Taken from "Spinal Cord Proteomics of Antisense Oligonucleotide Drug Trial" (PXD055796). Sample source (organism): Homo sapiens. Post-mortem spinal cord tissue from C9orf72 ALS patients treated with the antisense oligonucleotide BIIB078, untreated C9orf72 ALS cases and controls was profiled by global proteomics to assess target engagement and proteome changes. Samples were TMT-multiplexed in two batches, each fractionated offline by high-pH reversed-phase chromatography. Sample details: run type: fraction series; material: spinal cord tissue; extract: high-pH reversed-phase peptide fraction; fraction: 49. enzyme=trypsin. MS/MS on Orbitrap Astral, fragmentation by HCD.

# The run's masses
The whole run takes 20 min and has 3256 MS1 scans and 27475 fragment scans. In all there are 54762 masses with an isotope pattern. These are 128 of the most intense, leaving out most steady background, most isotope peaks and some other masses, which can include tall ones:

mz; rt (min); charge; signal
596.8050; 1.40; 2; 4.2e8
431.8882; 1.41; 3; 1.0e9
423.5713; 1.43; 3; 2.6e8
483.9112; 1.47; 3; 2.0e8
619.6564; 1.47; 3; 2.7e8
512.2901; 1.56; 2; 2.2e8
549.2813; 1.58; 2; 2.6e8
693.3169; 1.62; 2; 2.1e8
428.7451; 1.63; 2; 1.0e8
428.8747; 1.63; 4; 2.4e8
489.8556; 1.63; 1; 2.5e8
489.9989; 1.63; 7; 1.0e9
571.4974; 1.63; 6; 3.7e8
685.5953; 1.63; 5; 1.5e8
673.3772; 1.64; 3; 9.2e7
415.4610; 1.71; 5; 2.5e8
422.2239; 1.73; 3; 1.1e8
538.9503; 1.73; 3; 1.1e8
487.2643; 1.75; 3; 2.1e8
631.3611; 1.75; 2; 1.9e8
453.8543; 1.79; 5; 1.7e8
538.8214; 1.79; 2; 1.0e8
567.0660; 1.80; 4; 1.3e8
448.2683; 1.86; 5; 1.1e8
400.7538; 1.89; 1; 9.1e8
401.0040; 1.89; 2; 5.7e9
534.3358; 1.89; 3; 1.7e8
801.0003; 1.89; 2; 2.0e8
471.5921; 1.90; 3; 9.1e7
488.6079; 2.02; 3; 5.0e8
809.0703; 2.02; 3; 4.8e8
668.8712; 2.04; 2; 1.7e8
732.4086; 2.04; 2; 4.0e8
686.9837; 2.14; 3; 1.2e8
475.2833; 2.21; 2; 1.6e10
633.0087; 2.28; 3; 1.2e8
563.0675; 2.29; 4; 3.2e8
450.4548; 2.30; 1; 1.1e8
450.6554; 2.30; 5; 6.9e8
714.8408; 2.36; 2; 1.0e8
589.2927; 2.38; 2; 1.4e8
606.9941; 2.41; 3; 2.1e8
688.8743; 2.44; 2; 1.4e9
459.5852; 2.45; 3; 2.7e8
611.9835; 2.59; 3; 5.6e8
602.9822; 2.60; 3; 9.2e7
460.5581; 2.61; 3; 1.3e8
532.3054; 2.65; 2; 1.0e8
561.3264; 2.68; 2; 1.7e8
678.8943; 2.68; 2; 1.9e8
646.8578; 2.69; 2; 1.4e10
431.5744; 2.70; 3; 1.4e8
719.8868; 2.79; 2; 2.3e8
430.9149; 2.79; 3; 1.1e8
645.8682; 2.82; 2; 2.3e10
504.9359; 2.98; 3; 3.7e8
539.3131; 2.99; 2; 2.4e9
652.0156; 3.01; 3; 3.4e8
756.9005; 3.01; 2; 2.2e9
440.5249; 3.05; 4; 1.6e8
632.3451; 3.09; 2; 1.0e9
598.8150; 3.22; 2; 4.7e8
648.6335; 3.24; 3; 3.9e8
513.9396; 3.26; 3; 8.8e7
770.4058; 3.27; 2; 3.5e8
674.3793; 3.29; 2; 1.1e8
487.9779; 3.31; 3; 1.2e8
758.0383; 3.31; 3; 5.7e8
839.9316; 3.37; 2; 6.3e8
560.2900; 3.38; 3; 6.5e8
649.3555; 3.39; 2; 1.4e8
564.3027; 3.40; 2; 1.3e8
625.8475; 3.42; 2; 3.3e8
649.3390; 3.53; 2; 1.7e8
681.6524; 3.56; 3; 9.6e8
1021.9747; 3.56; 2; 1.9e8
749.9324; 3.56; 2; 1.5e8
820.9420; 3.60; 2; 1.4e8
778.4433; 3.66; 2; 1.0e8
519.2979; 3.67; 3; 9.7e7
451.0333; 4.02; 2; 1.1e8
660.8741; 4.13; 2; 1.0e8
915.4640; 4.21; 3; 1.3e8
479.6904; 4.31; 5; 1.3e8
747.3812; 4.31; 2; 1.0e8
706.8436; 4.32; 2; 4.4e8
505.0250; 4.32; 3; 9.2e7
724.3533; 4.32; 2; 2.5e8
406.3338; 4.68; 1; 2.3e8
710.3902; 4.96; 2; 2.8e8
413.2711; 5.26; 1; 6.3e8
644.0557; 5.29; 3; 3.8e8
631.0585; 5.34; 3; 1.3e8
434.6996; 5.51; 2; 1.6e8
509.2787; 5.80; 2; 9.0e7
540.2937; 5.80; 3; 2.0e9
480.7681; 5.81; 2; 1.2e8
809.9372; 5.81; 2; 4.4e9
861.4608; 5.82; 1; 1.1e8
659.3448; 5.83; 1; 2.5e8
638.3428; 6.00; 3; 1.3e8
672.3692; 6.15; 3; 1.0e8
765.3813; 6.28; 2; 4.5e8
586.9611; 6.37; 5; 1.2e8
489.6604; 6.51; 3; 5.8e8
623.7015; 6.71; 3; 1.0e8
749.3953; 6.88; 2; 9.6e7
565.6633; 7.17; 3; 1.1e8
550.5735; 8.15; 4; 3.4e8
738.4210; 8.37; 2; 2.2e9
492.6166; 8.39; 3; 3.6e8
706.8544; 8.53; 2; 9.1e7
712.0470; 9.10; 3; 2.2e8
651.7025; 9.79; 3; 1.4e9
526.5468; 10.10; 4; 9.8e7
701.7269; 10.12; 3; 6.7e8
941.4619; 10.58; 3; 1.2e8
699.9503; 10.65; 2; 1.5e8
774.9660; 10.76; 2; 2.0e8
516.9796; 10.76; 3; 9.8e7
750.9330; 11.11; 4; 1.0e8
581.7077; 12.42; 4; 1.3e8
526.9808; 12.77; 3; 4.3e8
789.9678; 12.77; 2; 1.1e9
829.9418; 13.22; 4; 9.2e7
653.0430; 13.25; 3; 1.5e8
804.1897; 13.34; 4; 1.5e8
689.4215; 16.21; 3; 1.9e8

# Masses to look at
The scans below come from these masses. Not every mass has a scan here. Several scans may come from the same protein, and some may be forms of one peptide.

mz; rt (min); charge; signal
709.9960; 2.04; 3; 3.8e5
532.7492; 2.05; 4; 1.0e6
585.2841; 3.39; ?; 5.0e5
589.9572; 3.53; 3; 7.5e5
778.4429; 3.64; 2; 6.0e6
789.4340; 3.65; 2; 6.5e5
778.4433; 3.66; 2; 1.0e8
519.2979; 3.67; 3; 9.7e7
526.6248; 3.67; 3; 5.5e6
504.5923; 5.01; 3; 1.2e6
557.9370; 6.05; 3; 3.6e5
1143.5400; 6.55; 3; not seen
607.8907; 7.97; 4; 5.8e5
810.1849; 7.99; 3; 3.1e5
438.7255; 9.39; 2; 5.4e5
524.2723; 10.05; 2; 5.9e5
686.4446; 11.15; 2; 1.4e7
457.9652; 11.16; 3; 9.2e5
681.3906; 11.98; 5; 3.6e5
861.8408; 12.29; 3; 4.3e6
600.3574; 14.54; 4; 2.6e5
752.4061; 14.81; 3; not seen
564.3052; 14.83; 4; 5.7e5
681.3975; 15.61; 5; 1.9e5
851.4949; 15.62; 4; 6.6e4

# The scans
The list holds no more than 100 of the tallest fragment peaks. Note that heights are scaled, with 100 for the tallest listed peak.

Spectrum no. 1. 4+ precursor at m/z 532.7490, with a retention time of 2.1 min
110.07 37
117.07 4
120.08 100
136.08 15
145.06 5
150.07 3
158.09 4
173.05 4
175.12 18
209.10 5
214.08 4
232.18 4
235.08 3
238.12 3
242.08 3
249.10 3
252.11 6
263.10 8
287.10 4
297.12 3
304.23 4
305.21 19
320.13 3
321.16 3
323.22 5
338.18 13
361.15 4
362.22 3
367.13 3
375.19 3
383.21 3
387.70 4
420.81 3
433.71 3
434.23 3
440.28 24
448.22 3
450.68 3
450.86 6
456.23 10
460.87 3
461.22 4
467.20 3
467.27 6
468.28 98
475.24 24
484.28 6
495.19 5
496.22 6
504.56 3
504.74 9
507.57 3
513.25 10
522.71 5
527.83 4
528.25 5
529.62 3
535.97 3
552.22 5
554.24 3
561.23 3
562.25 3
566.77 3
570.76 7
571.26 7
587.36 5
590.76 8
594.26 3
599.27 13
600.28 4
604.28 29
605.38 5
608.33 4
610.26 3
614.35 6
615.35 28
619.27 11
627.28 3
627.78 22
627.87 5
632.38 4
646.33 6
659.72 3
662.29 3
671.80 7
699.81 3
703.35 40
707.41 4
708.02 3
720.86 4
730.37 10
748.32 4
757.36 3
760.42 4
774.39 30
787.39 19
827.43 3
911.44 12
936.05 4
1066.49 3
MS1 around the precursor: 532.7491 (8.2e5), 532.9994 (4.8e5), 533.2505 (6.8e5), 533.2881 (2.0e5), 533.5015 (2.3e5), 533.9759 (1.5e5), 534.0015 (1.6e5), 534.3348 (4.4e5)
Assigned peaks:
175.12 y1 +R
338.18 y2 +Y
475.24 y3 +H
238.12 y3^2
604.28 y4 +E
703.35 y5 +V
774.39 y6 +A
387.70 y6^2
911.44 y7 +H
456.23 y7^2
513.25 y8^2 +N
570.76 y9^2 +N(deam)
599.27 y10^2 +G
627.78 y11^2 +G
699.81 y13^2 +GS
554.24 y15^3 +FD
468.28 b1 +(tmtpro)-Y
615.35 b2 +F
730.37 b3 +D
787.39 b4 +G
158.09 y1-17
321.16 y2-17
757.36 y6-17
504.74 y8-17^2
562.25 y9-17^2
590.76 y10-17^2
619.27 y11-17^2
662.29 y12-18^2
748.32 y14-18^2
440.28 a1
587.36 a2
528.25 prec-18^4
117.07 GS-28 internal
145.06 GS internal
173.05 DG internal
209.10 HA internal
252.11 NH internal
263.10 FD internal
287.10 GN(deam)N internal
367.13 N(deam)NH internal
110.07 imm. H
120.08 imm. F
136.08 imm. Y
305.21 cleaved tag
571.26 y9^2 iso1
Peptide call: (tmtpro)-YFDGSGGN(deam)NHAVEHYR, probability 90%; or (tmtpro)-YFDGSGGNN(deam)HAVEHYR, probability 10%
Localization is not certain.
Source protein: Ubiquitin carboxyl-terminal hydrolase 5 (USP5, P45974)

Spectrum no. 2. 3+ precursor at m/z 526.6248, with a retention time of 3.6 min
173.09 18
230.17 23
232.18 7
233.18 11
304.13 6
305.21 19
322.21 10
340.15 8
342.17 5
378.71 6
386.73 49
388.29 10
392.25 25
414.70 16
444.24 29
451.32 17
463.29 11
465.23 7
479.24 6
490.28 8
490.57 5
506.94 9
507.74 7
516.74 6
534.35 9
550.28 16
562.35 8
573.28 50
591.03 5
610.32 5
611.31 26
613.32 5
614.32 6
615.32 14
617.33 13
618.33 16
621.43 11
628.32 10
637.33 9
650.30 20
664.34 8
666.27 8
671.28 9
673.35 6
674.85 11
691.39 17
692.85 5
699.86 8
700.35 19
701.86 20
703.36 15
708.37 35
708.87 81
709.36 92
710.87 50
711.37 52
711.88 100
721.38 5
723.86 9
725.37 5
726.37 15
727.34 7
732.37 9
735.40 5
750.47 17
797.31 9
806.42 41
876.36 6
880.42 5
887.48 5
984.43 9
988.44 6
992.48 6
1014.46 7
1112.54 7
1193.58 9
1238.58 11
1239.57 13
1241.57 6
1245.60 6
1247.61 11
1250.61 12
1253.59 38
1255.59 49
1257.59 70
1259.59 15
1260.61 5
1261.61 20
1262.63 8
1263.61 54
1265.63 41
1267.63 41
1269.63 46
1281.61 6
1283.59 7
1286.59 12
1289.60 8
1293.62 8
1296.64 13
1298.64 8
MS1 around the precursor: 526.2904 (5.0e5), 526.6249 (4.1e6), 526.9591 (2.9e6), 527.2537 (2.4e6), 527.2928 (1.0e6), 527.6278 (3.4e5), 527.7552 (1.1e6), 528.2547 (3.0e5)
Assigned peaks:
451.32 y1 +K(tmtpro)
621.43 y3 +GL
386.73 y4^2 +E(na)
887.48 y5 +D
444.24 y5^2
392.25 b1 +(tmtpro)-S
463.29 b2 +A
562.35 b3 +V
691.39 b4 +E
806.42 b5 +D
1014.46 b7 +E(na)G
534.35 a3
305.21 cleaved tag
Peptide call: (tmtpro)-SAVEDEGLK(tmtpro) plus a sodium ion in place of a proton (+21.982 Da), site not determined, probability 40%
Source protein: Heat shock 70 kDa protein 1A (HSPA1A, P0DMV8), if the peptide is right

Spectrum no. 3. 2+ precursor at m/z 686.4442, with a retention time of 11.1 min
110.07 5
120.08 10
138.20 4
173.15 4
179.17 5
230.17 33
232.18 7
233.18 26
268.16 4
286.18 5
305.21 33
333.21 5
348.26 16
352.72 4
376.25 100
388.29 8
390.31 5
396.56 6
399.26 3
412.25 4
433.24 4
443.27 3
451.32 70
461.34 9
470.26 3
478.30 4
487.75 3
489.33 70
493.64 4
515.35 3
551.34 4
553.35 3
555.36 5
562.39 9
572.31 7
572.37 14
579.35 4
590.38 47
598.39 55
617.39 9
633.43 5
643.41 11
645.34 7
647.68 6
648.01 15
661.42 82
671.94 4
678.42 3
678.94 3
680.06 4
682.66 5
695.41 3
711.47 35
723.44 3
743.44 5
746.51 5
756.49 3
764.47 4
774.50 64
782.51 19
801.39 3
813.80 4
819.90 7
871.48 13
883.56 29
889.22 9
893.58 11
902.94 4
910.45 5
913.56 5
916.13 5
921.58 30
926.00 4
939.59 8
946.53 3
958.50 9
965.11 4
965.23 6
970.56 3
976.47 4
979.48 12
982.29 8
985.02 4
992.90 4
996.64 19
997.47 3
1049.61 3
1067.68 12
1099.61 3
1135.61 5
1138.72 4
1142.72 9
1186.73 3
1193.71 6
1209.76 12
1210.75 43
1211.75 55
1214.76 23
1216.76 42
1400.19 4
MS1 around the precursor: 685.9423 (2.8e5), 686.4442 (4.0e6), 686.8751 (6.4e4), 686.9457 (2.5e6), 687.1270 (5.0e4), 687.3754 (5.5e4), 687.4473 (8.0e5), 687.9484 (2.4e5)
Assigned peaks:
451.32 y1 +K(tmtpro)
598.39 y2 +F
711.47 y3 +L
782.51 y4 +A
883.56 y5 +T
996.64 y6 +L
376.25 b1 +(tmtpro)-A
489.33 b2 +L
590.38 b3 +T
661.42 b4 +A
774.50 b5 +L
921.58 b6 +F
572.37 b3-18
643.41 b4-18
756.49 b5-18
348.26 a1
461.34 a2
562.39 a3
746.51 a5
893.58 a6
433.24 TALF internal
120.08 imm. F
305.21 cleaved tag
Peptide call: (tmtpro)-ALTALFK(tmtpro), probability 99%
Source protein: Ataxin-10 (ATXN10, Q9UBB4)

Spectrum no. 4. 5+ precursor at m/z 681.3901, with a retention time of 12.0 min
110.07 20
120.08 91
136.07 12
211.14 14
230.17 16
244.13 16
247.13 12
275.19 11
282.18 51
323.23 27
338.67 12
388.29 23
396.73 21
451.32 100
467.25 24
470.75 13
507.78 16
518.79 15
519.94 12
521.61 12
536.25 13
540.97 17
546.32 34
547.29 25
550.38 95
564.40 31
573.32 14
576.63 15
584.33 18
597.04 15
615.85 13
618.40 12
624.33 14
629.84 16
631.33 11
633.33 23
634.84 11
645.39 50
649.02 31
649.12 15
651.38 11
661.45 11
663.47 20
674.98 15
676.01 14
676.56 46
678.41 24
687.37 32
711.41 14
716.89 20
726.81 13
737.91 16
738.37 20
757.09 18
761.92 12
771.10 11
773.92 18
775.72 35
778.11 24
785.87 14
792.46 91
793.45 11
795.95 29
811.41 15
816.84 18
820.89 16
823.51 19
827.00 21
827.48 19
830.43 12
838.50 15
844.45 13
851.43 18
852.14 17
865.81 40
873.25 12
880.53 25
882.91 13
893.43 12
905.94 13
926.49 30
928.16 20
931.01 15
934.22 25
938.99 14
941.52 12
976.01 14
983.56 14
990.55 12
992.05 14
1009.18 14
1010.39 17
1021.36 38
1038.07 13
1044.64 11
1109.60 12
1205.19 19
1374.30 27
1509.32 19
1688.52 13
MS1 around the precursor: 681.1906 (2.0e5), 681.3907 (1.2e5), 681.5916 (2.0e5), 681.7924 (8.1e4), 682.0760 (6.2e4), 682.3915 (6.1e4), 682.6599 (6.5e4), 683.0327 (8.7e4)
Assigned peaks:
451.32 y1 +K(tmtpro)
550.38 y2 +V
663.47 y3 +L
823.51 y4 +C(cam)
880.53 y5 +G
546.32 b3 +(tmtpro)-GPS
645.39 b4 +V
792.46 b5 +F
1205.19 b20^2
282.18 PLA internal
120.08 imm. F
Peptide call: (tmtpro)-GPSVFPLAPSSK(tmtpro)STSGGTAALGC(cam)LVK(tmtpro) via the M+1 peak, probability 90%
Source protein: Immunoglobulin gamma-1 heavy chain (P0DOX5) (or a close relative)

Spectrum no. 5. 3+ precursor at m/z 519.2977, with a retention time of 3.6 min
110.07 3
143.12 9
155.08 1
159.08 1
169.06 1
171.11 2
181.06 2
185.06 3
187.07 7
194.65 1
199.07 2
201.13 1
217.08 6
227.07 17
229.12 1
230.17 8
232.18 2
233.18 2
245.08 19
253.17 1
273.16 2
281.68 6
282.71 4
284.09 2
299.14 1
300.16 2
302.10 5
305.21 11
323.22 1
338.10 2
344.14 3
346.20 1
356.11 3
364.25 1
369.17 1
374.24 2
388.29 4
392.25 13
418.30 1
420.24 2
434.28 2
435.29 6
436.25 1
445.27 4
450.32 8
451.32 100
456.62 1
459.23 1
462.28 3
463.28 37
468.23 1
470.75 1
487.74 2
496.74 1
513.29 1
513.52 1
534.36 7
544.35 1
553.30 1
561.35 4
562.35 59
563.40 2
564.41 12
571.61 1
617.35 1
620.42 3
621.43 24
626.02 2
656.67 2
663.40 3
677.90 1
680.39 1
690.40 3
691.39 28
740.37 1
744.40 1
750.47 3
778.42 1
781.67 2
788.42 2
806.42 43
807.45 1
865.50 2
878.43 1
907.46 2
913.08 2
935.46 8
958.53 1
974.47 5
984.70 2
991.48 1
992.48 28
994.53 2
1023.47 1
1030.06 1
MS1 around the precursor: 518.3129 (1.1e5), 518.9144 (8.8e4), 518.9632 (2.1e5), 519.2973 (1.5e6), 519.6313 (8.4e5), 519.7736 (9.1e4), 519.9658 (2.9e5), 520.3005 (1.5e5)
Assigned peaks:
451.32 y1 +K(tmtpro)
564.41 y2 +L
282.71 y2^2
621.43 y3 +G
750.47 y4 +E
865.50 y5 +D
994.53 y6 +E
392.25 b1 +(tmtpro)-S
463.28 b2 +A
562.35 b3 +V
691.39 b4 +E
806.42 b5 +D
935.46 b6 +E
992.48 b7 +G
445.27 b2-18
788.42 b5-18
974.47 b7-18
364.25 a1
435.29 a2
534.36 a3
663.40 a4
778.42 a5
513.29 prec-18^3
143.12 AV-28 internal
159.08 EG-28 internal
171.11 AV internal
187.07 EG internal
201.13 VE-28 internal
217.08 ED-28 internal
227.07 ED-18 internal
229.12 VE internal
245.08 ED internal
284.09 DEG-18 internal
300.16 AVE internal
302.10 DEG internal
344.14 VED internal
305.21 cleaved tag
Peptide call: (tmtpro)-SAVEDEGLK(tmtpro), probability 99%
Source protein: Heat shock 70 kDa protein 1A (HSPA1A, P0DMV8)

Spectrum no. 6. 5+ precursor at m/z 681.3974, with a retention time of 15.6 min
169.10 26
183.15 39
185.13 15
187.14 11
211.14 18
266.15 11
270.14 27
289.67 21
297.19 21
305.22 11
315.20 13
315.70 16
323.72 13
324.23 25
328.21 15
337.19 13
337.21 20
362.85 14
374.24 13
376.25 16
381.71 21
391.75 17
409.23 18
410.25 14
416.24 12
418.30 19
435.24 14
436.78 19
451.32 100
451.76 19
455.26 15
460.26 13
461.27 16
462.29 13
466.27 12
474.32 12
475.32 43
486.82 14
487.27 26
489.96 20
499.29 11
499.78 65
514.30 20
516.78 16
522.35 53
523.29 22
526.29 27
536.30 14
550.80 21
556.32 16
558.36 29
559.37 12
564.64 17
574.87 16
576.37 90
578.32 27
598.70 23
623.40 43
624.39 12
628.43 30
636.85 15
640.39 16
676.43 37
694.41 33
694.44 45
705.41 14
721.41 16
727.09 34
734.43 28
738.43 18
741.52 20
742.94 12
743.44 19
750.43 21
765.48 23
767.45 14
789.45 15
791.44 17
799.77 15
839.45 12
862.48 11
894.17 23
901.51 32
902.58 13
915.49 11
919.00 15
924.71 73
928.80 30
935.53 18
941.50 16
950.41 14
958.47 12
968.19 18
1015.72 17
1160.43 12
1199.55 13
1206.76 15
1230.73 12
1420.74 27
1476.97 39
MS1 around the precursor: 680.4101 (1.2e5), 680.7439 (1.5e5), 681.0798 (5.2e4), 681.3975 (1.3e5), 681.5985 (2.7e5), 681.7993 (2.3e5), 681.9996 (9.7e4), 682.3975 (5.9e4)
Assigned peaks:
451.32 y1 +K(tmtpro)
522.35 y2 +A
623.40 y3 +T
694.44 y4 +A
765.48 y5 +A
694.41 y13^2
742.94 y14^2 +P
376.25 b1 +(tmtpro)-A
475.32 b2 +V
576.37 b3 +T
901.51 b6 +PPM
676.43 y4-18
374.24 y5-18^2
410.25 y6-17^2
734.43 y14-17^2
558.36 b3-18
266.15 PPA internal
270.14 TPA internal
324.23 PLL internal
337.19 PPAA internal
743.44 y14^2 iso1
Peptide call: (tmtpro)-AVTPPMPLLTPATPGGLPPAAAVAAAAATAK(tmtpro), probability 90%
Source protein: Poly(U)-binding-splicing factor PUF60 (PUF60, Q9UHX1)

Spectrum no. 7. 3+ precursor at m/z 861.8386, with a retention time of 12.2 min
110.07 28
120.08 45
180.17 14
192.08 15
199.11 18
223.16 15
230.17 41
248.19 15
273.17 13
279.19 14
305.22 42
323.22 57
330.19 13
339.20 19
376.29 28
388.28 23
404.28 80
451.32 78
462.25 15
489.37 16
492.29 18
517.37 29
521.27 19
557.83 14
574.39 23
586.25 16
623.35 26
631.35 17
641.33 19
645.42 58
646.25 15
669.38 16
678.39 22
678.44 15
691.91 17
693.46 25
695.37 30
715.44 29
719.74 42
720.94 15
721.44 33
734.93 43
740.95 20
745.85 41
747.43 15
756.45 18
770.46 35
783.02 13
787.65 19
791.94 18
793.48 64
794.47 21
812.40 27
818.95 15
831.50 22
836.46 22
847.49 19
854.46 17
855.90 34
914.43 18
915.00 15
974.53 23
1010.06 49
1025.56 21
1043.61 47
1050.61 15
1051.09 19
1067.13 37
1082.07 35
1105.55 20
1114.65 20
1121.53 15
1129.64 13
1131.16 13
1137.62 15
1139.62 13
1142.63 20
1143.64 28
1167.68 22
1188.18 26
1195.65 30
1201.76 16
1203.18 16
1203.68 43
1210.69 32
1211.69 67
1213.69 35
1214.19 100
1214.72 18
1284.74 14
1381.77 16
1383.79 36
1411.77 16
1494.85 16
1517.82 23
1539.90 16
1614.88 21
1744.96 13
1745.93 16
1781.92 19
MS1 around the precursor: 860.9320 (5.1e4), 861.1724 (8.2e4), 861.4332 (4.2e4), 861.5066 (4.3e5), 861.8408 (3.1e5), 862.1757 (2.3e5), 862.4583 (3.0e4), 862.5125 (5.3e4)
Assigned peaks:
451.32 y1 +K(tmtpro)
1050.61 y7
1213.69 y8 +Y
1284.74 y9 +A
734.93 y11^2 +AI
1539.90 y12 +A
770.46 y12^2
645.42 b3 +(tmtpro)-IIN
1043.61 b7
1114.65 b8 +A
847.49 y14-18^2
756.45 b4-18
1167.68 b9-18
305.22 cleaved tag
Peptide call: (tmtpro)-IINEPTAAAIAYGLDRTGK(tmtpro) via the M+1 peak, probability 30%
Source protein: Heat shock 70 kDa protein 1A (HSPA1A, P0DMV8), if the peptide is right

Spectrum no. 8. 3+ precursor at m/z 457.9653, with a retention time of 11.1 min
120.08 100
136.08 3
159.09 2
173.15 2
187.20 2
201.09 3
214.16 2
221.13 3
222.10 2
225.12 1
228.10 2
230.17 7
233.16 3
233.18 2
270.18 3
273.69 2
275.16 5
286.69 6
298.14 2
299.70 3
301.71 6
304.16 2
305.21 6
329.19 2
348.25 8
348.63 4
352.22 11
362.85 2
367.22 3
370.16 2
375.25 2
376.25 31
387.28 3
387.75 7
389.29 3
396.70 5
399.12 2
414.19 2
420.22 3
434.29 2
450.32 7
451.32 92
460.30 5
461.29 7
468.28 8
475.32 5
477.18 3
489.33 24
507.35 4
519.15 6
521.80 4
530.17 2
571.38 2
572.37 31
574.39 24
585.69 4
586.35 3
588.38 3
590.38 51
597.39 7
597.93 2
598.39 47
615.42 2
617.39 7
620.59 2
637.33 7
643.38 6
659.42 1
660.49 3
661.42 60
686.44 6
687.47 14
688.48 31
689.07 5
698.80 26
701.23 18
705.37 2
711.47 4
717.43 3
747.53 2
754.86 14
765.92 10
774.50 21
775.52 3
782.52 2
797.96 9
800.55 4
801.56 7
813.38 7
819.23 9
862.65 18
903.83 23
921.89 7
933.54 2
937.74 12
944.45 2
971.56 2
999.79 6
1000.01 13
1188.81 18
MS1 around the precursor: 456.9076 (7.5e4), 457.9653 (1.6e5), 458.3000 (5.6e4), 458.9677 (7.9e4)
Same neutral mass as scan 3, at another charge and at about the same time. The peaks in common include that scan's b2, b3, b4, b5, y1, y2, y3 and y4.
Assigned peaks:
451.32 y1 +K(tmtpro)
598.39 y2 +F
299.70 y2^2
711.47 y3 +L
782.52 y4 +A
376.25 b1 +(tmtpro)-A
489.33 b2 +L
590.38 b3 +T
661.42 b4 +A
774.50 b5 +L
434.29 y1-17
572.37 b3-18
348.25 a1
120.08 imm. F
305.21 cleaved tag
Peptide call: (tmtpro)-ALTALFK(tmtpro), probability 99%
Source protein: Ataxin-10 (ATXN10, Q9UBB4)

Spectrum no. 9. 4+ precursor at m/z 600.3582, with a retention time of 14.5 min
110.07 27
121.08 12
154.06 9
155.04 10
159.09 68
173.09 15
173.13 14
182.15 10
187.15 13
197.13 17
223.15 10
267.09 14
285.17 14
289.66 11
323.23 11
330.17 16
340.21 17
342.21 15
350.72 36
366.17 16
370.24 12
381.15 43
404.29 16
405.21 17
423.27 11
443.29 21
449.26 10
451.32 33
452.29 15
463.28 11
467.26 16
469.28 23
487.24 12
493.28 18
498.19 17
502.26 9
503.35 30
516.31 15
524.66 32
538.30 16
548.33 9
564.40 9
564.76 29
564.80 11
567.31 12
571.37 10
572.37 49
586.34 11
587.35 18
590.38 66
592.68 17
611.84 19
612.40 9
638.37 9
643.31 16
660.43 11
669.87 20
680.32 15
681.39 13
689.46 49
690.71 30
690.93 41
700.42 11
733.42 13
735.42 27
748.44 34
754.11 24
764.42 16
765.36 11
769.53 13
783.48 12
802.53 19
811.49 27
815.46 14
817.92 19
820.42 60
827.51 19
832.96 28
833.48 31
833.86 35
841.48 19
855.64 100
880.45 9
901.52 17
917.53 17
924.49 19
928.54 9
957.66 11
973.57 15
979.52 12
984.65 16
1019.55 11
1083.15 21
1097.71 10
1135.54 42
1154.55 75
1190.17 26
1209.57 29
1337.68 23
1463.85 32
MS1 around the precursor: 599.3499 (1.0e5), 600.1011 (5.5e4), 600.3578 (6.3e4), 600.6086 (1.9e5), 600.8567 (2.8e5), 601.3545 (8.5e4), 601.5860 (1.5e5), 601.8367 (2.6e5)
Assigned peaks: -
Peptide call: no confident match

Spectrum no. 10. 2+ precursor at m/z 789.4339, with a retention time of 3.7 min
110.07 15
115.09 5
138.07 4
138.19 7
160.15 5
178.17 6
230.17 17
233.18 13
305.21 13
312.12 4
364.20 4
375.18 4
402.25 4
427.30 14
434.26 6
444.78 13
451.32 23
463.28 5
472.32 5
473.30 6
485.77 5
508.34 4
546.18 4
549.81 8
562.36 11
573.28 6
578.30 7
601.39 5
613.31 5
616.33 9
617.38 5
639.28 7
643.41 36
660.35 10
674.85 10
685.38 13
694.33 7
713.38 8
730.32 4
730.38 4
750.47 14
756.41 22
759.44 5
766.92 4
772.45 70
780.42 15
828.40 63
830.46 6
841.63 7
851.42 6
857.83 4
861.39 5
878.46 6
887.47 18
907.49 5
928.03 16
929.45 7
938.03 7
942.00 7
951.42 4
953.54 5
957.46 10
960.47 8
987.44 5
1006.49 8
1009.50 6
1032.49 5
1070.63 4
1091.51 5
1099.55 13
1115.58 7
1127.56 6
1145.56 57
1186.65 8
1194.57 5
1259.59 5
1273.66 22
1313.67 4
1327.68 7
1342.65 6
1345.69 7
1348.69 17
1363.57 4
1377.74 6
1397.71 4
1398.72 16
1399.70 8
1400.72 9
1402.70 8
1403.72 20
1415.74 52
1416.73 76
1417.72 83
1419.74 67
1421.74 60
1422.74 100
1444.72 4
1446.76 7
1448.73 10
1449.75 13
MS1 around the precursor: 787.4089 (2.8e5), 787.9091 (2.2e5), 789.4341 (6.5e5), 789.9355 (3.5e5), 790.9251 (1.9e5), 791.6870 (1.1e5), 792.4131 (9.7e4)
Assigned peaks:
451.32 y1 +K(tmtpro)
750.47 y4 +EGL
887.47 y5 +D(na)
1115.58 y7 +VE
1186.65 y8 +A
463.28 b2 +(tmtpro)-SA
562.36 b3 +V
828.40 b5 +ED(na)
957.46 b6 +E
1127.56 b8 +GL
929.45 a6
780.42 prec-18^2
305.21 cleaved tag
Peptide call: (tmtpro)-SAVEDEGLK(tmtpro) + a sodium ion in place of a proton (+21.982 Da) (site open), probability 40%
Source protein: Heat shock 70 kDa protein 1A (HSPA1A, P0DMV8), if the peptide is right

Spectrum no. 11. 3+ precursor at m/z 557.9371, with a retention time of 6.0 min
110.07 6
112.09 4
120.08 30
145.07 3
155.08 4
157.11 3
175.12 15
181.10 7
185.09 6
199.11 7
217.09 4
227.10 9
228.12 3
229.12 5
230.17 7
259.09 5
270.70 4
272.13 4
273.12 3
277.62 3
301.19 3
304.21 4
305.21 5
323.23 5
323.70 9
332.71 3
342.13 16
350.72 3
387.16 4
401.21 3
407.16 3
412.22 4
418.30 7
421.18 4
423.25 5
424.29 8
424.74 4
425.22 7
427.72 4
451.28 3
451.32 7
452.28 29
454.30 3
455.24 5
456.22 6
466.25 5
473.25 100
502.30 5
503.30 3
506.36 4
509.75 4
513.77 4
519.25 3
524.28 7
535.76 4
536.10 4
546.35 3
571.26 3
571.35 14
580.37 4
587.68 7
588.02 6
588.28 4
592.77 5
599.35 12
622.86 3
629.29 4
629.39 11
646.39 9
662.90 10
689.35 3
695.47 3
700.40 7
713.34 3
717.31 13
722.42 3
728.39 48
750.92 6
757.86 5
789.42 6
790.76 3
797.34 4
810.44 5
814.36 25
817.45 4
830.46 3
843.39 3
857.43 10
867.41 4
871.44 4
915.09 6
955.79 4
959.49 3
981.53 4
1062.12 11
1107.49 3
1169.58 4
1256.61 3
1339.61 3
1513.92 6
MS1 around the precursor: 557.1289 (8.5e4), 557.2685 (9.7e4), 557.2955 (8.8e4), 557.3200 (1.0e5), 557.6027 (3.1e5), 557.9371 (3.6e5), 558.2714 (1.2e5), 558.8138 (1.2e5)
Assigned peaks:
175.12 y1 +R
473.25 y4 +PSN
588.28 y5 +D
717.31 y6 +E
814.36 y7 +P
452.28 b1 +(tmtpro)-F
599.35 b2 +F
728.39 b3 +E
857.43 b4 +E
157.11 y1-18
272.13 y2-17
455.24 y4-18
456.22 y4-17
228.12 y4-18^2
797.34 y7-17
571.35 a2
700.40 a3
185.09 PS internal
199.11 EP-28 internal
227.10 EP internal
259.09 EE internal
342.13 PED internal
112.09 imm. R-17
120.08 imm. F
305.21 cleaved tag
Peptide call: (tmtpro)-FFEEPEDPSNR via the M+1 peak, probability 99%
Source protein: Serine/threonine-protein phosphatase 2A 55 kDa regulatory subunit B beta isoform (PPP2R2B, Q00005)

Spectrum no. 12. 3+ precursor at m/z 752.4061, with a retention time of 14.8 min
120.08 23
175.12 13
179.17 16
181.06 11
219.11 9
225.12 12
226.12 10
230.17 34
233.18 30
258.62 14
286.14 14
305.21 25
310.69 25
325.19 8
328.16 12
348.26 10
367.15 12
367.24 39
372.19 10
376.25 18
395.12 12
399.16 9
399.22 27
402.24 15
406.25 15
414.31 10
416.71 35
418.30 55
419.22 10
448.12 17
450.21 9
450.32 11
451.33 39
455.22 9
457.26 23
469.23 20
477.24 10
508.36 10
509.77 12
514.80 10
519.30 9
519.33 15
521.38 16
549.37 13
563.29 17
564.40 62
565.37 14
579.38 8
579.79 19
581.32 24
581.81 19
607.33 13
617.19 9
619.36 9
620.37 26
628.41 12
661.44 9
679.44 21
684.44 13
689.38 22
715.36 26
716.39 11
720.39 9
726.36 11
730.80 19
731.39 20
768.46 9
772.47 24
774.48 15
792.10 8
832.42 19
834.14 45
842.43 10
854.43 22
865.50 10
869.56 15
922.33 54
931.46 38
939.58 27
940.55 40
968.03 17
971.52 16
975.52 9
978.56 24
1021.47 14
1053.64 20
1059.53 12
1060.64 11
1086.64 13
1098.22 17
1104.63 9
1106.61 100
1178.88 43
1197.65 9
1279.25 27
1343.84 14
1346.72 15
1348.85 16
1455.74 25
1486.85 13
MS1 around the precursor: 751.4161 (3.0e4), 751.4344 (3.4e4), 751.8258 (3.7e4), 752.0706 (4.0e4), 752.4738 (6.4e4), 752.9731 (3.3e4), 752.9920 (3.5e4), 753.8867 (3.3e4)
Assigned peaks: -
Peptide call: none found

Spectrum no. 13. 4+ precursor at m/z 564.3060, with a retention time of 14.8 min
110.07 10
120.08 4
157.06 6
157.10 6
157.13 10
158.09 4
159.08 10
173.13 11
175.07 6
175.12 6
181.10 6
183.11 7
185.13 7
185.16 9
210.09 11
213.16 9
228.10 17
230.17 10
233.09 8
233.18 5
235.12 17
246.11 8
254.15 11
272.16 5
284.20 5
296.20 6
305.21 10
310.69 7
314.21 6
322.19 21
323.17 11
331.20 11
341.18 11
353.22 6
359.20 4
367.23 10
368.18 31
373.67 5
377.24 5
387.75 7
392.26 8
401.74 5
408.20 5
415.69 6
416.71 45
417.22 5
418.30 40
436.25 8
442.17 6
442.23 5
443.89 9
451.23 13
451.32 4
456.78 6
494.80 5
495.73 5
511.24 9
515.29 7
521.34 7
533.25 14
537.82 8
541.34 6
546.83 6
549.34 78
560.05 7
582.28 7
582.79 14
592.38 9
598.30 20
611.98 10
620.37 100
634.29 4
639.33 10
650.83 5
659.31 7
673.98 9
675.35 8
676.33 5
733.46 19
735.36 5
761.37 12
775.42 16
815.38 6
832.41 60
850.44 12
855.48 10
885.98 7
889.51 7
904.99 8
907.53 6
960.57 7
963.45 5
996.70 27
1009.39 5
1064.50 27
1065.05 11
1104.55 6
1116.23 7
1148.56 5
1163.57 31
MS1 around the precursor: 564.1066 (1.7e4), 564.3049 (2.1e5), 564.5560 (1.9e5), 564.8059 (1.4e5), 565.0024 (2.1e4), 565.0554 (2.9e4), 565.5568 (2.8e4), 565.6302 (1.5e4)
Assigned peaks:
175.12 y1 +R
322.19 y2 +F
451.23 y3 +E
598.30 y4 +F
735.36 y5 +H
368.18 y5^2
832.41 y6 +P
416.71 y6^2
963.45 y7 +M
1064.50 y8 +T
1163.57 y9 +V
582.28 y9^2
761.37 y13^2
418.30 b1 +(tmtpro)-L
549.34 b2 +M
620.37 b3 +A
733.46 b4 +L
907.53 b6 +SS
158.09 y1-17
815.38 y6-17
408.20 y6-17^2
889.51 b6-18
960.57 b7-18
521.34 a2
592.38 a3
560.05 prec-17^4
157.06 SS-18 internal
157.13 AL-28 internal
175.07 SS internal
185.13 AL internal
185.16 IV-28 internal
213.16 IV internal
228.10 SSA-18 internal
233.09 TM internal
235.12 PH internal
246.11 SSA internal
254.15 ALS-18 internal
272.16 ALS internal
284.20 AIV internal
296.20 IVT-18 internal
314.21 IVT internal
110.07 imm. H
120.08 imm. F
305.21 cleaved tag
Peptide call: (tmtpro)-LMALSSAIVTMPHFEFR, probability 99%
Source protein: Phosphatidylinositol 3,4,5-trisphosphate-dependent Rac exchanger 1 protein (PREX1, Q8TCU6)

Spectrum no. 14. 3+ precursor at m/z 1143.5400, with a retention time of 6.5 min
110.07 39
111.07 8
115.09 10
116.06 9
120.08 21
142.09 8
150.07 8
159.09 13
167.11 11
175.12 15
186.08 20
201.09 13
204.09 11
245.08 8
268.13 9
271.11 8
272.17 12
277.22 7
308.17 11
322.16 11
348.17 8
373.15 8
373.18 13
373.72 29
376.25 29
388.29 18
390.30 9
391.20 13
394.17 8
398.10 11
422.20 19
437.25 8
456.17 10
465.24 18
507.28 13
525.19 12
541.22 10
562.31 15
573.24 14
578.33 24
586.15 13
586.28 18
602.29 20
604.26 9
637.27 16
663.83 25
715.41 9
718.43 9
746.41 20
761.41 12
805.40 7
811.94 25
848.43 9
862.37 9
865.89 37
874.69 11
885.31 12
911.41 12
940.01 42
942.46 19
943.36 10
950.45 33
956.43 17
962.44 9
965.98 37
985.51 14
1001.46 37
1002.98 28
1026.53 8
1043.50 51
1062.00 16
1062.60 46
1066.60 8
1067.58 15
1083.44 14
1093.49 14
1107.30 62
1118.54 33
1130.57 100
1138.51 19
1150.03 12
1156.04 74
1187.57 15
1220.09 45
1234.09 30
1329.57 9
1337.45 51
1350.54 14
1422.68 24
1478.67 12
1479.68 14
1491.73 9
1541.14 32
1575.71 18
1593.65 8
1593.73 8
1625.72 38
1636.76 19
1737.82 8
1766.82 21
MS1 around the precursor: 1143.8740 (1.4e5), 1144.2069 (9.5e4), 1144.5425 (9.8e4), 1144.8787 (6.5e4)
Assigned peaks:
175.12 y1 +R
604.26 y5
962.44 y9
1187.57 y12 +GPA
1478.67 y15 +GSF
1593.73 y16 +D
865.89 y17^2 +H
1043.50 y21^2
1156.04 y23^2 +PQ
465.24 b1 +(tmtpro)-C(cam)
578.33 b2 +L
746.41 b4 +PA
1118.54 b8
1150.03 b20^2
1234.09 b22^2 +PA
201.09 y3-18^2
1575.71 y16-18
985.51 b7-18
437.25 a1
308.17 GLH internal
541.22 PAAEGD internal
110.07 imm. H
120.08 imm. F
1479.68 y15 iso1
Peptide call: (tmtpro)-C(cam)LPAAEGDPQGQGLHDGSFGPASGTLGQEDR, probability 90%
Source protein: Phosphatidylinositol 3,4,5-trisphosphate-dependent Rac exchanger 1 protein (PREX1, Q8TCU6)

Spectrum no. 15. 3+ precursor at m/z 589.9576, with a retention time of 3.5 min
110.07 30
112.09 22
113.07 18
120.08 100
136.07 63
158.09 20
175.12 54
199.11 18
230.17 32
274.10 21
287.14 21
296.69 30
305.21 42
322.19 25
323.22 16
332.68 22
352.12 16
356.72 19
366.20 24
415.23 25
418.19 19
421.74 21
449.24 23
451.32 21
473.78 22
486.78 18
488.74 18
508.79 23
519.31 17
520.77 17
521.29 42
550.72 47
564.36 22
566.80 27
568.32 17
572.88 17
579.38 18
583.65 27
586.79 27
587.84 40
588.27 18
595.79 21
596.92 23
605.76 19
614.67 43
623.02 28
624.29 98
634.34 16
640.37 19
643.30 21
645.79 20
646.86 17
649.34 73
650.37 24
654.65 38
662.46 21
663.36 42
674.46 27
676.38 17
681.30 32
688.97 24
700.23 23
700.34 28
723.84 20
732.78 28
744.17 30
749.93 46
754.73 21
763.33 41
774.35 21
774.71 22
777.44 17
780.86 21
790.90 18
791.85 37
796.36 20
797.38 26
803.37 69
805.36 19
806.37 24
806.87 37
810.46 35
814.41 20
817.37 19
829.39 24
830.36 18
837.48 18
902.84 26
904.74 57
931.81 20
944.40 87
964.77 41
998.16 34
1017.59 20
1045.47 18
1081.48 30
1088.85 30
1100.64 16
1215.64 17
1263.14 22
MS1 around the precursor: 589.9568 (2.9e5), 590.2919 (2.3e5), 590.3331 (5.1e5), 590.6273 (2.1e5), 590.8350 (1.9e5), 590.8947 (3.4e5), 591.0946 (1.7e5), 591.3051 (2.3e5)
Assigned peaks:
175.12 y1 +R
322.19 y2 +F
700.34 y5 +SQY
829.39 y6 +E
944.40 y7 +D
624.29 y9^2 +FR
521.29 b2 +(tmtpro)-SE
723.84 b9^2
797.38 b10^2 +F
158.09 y1-17
640.37 a3
112.09 imm. R-17
120.08 imm. F
136.07 imm. Y
305.21 cleaved tag
Peptide call: (tmtpro)-SEFRDESQYFR, probability 55%
Source protein: Phosphatidylinositol 3,4,5-trisphosphate-dependent Rac exchanger 1 protein (PREX1, Q8TCU6), if the peptide is right

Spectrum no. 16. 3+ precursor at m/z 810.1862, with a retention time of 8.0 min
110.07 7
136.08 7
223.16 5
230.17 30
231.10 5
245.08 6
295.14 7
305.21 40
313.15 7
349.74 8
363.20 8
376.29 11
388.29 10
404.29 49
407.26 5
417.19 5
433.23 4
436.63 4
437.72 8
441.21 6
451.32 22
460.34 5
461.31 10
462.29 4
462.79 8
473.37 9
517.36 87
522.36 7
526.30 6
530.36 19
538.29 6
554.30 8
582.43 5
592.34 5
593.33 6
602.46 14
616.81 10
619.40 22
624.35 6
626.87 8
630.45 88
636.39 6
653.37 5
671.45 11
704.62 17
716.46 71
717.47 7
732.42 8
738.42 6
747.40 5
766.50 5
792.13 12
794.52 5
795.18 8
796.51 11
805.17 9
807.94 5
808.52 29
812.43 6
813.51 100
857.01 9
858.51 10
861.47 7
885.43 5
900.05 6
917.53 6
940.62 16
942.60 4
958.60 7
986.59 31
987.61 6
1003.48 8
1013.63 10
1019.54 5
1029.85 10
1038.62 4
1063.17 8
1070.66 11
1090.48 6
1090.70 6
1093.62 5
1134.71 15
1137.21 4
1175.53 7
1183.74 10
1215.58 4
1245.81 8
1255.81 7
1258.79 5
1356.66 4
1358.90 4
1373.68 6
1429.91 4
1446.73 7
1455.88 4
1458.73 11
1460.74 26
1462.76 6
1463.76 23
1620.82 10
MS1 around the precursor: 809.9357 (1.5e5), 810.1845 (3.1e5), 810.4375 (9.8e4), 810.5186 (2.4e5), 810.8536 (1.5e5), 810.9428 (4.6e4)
Assigned peaks:
451.32 y1 +K(tmtpro)
522.36 y2 +A
619.40 y3 +P
716.46 y4 +P
813.51 y5 +P
407.26 y5^2
1245.81 y6 +K(tmtpro)
1358.90 y7 +I
900.05 y11^2
404.29 b1 +(tmtpro)-V
517.36 b2 +L
630.45 b3 +I
942.60 b6 +PSQ
1070.66 b7 +Q
1183.74 b8 +I
808.52 b9^2 +K(tmtpro)
671.45 y7-17^2
376.29 a1
602.46 a3
295.14 PSQ-18 internal
313.15 PSQ internal
363.20 PPPA internal
441.21 PSQQ internal
530.36 K(tmtpro)P internal
986.59 PSQQIK(tmtpro) internal
305.21 cleaved tag
Peptide call: (tmtpro)-VLIPSQQIK(tmtpro)PPPAK(tmtpro), probability 99%
Source protein: Protein PALS1 (PALS1, Q8N3R9)

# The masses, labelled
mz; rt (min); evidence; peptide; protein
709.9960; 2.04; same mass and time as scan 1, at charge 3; (tmtpro)-YFDGSGGN(deam)NHAVEHYR (site uncertain); USP5
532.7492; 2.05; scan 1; (tmtpro)-YFDGSGGN(deam)NHAVEHYR (site uncertain); USP5
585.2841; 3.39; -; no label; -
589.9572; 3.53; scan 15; (tmtpro)-SEFRDESQYFR (uncertain); PREX1, if the peptide is right
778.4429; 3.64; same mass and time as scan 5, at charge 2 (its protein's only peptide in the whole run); (tmtpro)-SAVEDEGLK(tmtpro); HSPA1A (rests on one peptide)
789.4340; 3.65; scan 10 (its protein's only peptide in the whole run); (tmtpro)-SAVEDEGLK(tmtpro) with a sodium ion in place of a proton (+21.982 Da) (unlocalised) (only a guess); HSPA1A, if the peptide is right (rests on one peptide)
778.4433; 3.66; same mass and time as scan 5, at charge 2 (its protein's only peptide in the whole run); (tmtpro)-SAVEDEGLK(tmtpro); HSPA1A (rests on one peptide)
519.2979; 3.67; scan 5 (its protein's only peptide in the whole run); (tmtpro)-SAVEDEGLK(tmtpro); HSPA1A (rests on one peptide)
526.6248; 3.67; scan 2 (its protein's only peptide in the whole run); (tmtpro)-SAVEDEGLK(tmtpro) + a sodium ion in place of a proton (+21.982 Da) (site open) (only a guess); HSPA1A, if the peptide is right (rests on one peptide)
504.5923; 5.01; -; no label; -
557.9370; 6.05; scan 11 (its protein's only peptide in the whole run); (tmtpro)-FFEEPEDPSNR via the M+1 peak; PPP2R2B (rests on one peptide)
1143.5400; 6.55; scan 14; (tmtpro)-C(cam)LPAAEGDPQGQGLHDGSFGPASGTLGQEDR; PREX1
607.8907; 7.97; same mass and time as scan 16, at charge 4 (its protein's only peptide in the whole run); (tmtpro)-VLIPSQQIK(tmtpro)PPPAK(tmtpro); PALS1 (rests on one peptide)
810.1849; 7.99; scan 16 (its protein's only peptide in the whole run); (tmtpro)-VLIPSQQIK(tmtpro)PPPAK(tmtpro); PALS1 (rests on one peptide)
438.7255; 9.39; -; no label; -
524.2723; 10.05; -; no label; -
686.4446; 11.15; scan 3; (tmtpro)-ALTALFK(tmtpro); ATXN10
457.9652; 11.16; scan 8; (tmtpro)-ALTALFK(tmtpro); ATXN10
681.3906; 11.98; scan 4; (tmtpro)-GPSVFPLAPSSK(tmtpro)STSGGTAALGC(cam)LVK(tmtpro) via the M+1 peak; Immunoglobulin gamma-1 heavy chain (P0DOX5) (or a close relative)
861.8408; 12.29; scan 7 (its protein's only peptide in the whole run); (tmtpro)-IINEPTAAAIAYGLDRTGK(tmtpro) via the M+1 peak (only a guess); HSPA1A, if the peptide is right (rests on one peptide)
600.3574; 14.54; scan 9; no label; -
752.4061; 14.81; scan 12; no label; -
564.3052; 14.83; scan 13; (tmtpro)-LMALSSAIVTMPHFEFR; PREX1
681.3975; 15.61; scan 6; (tmtpro)-AVTPPMPLLTPATPGGLPPAAAVAAAAATAK(tmtpro); PUF60
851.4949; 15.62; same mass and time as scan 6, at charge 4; (tmtpro)-AVTPPMPLLTPATPGGLPPAAAVAAAAATAK(tmtpro); PUF60

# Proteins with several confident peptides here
- Scans 13 and 14: 2 peptides of Phosphatidylinositol 3,4,5-trisphosphate-dependent Rac exchanger 1 protein (PREX1, Q8TCU6). These scans cover residues 904-920 and 1032-1062 of its 1659 residues. Scan 15 may belong here too.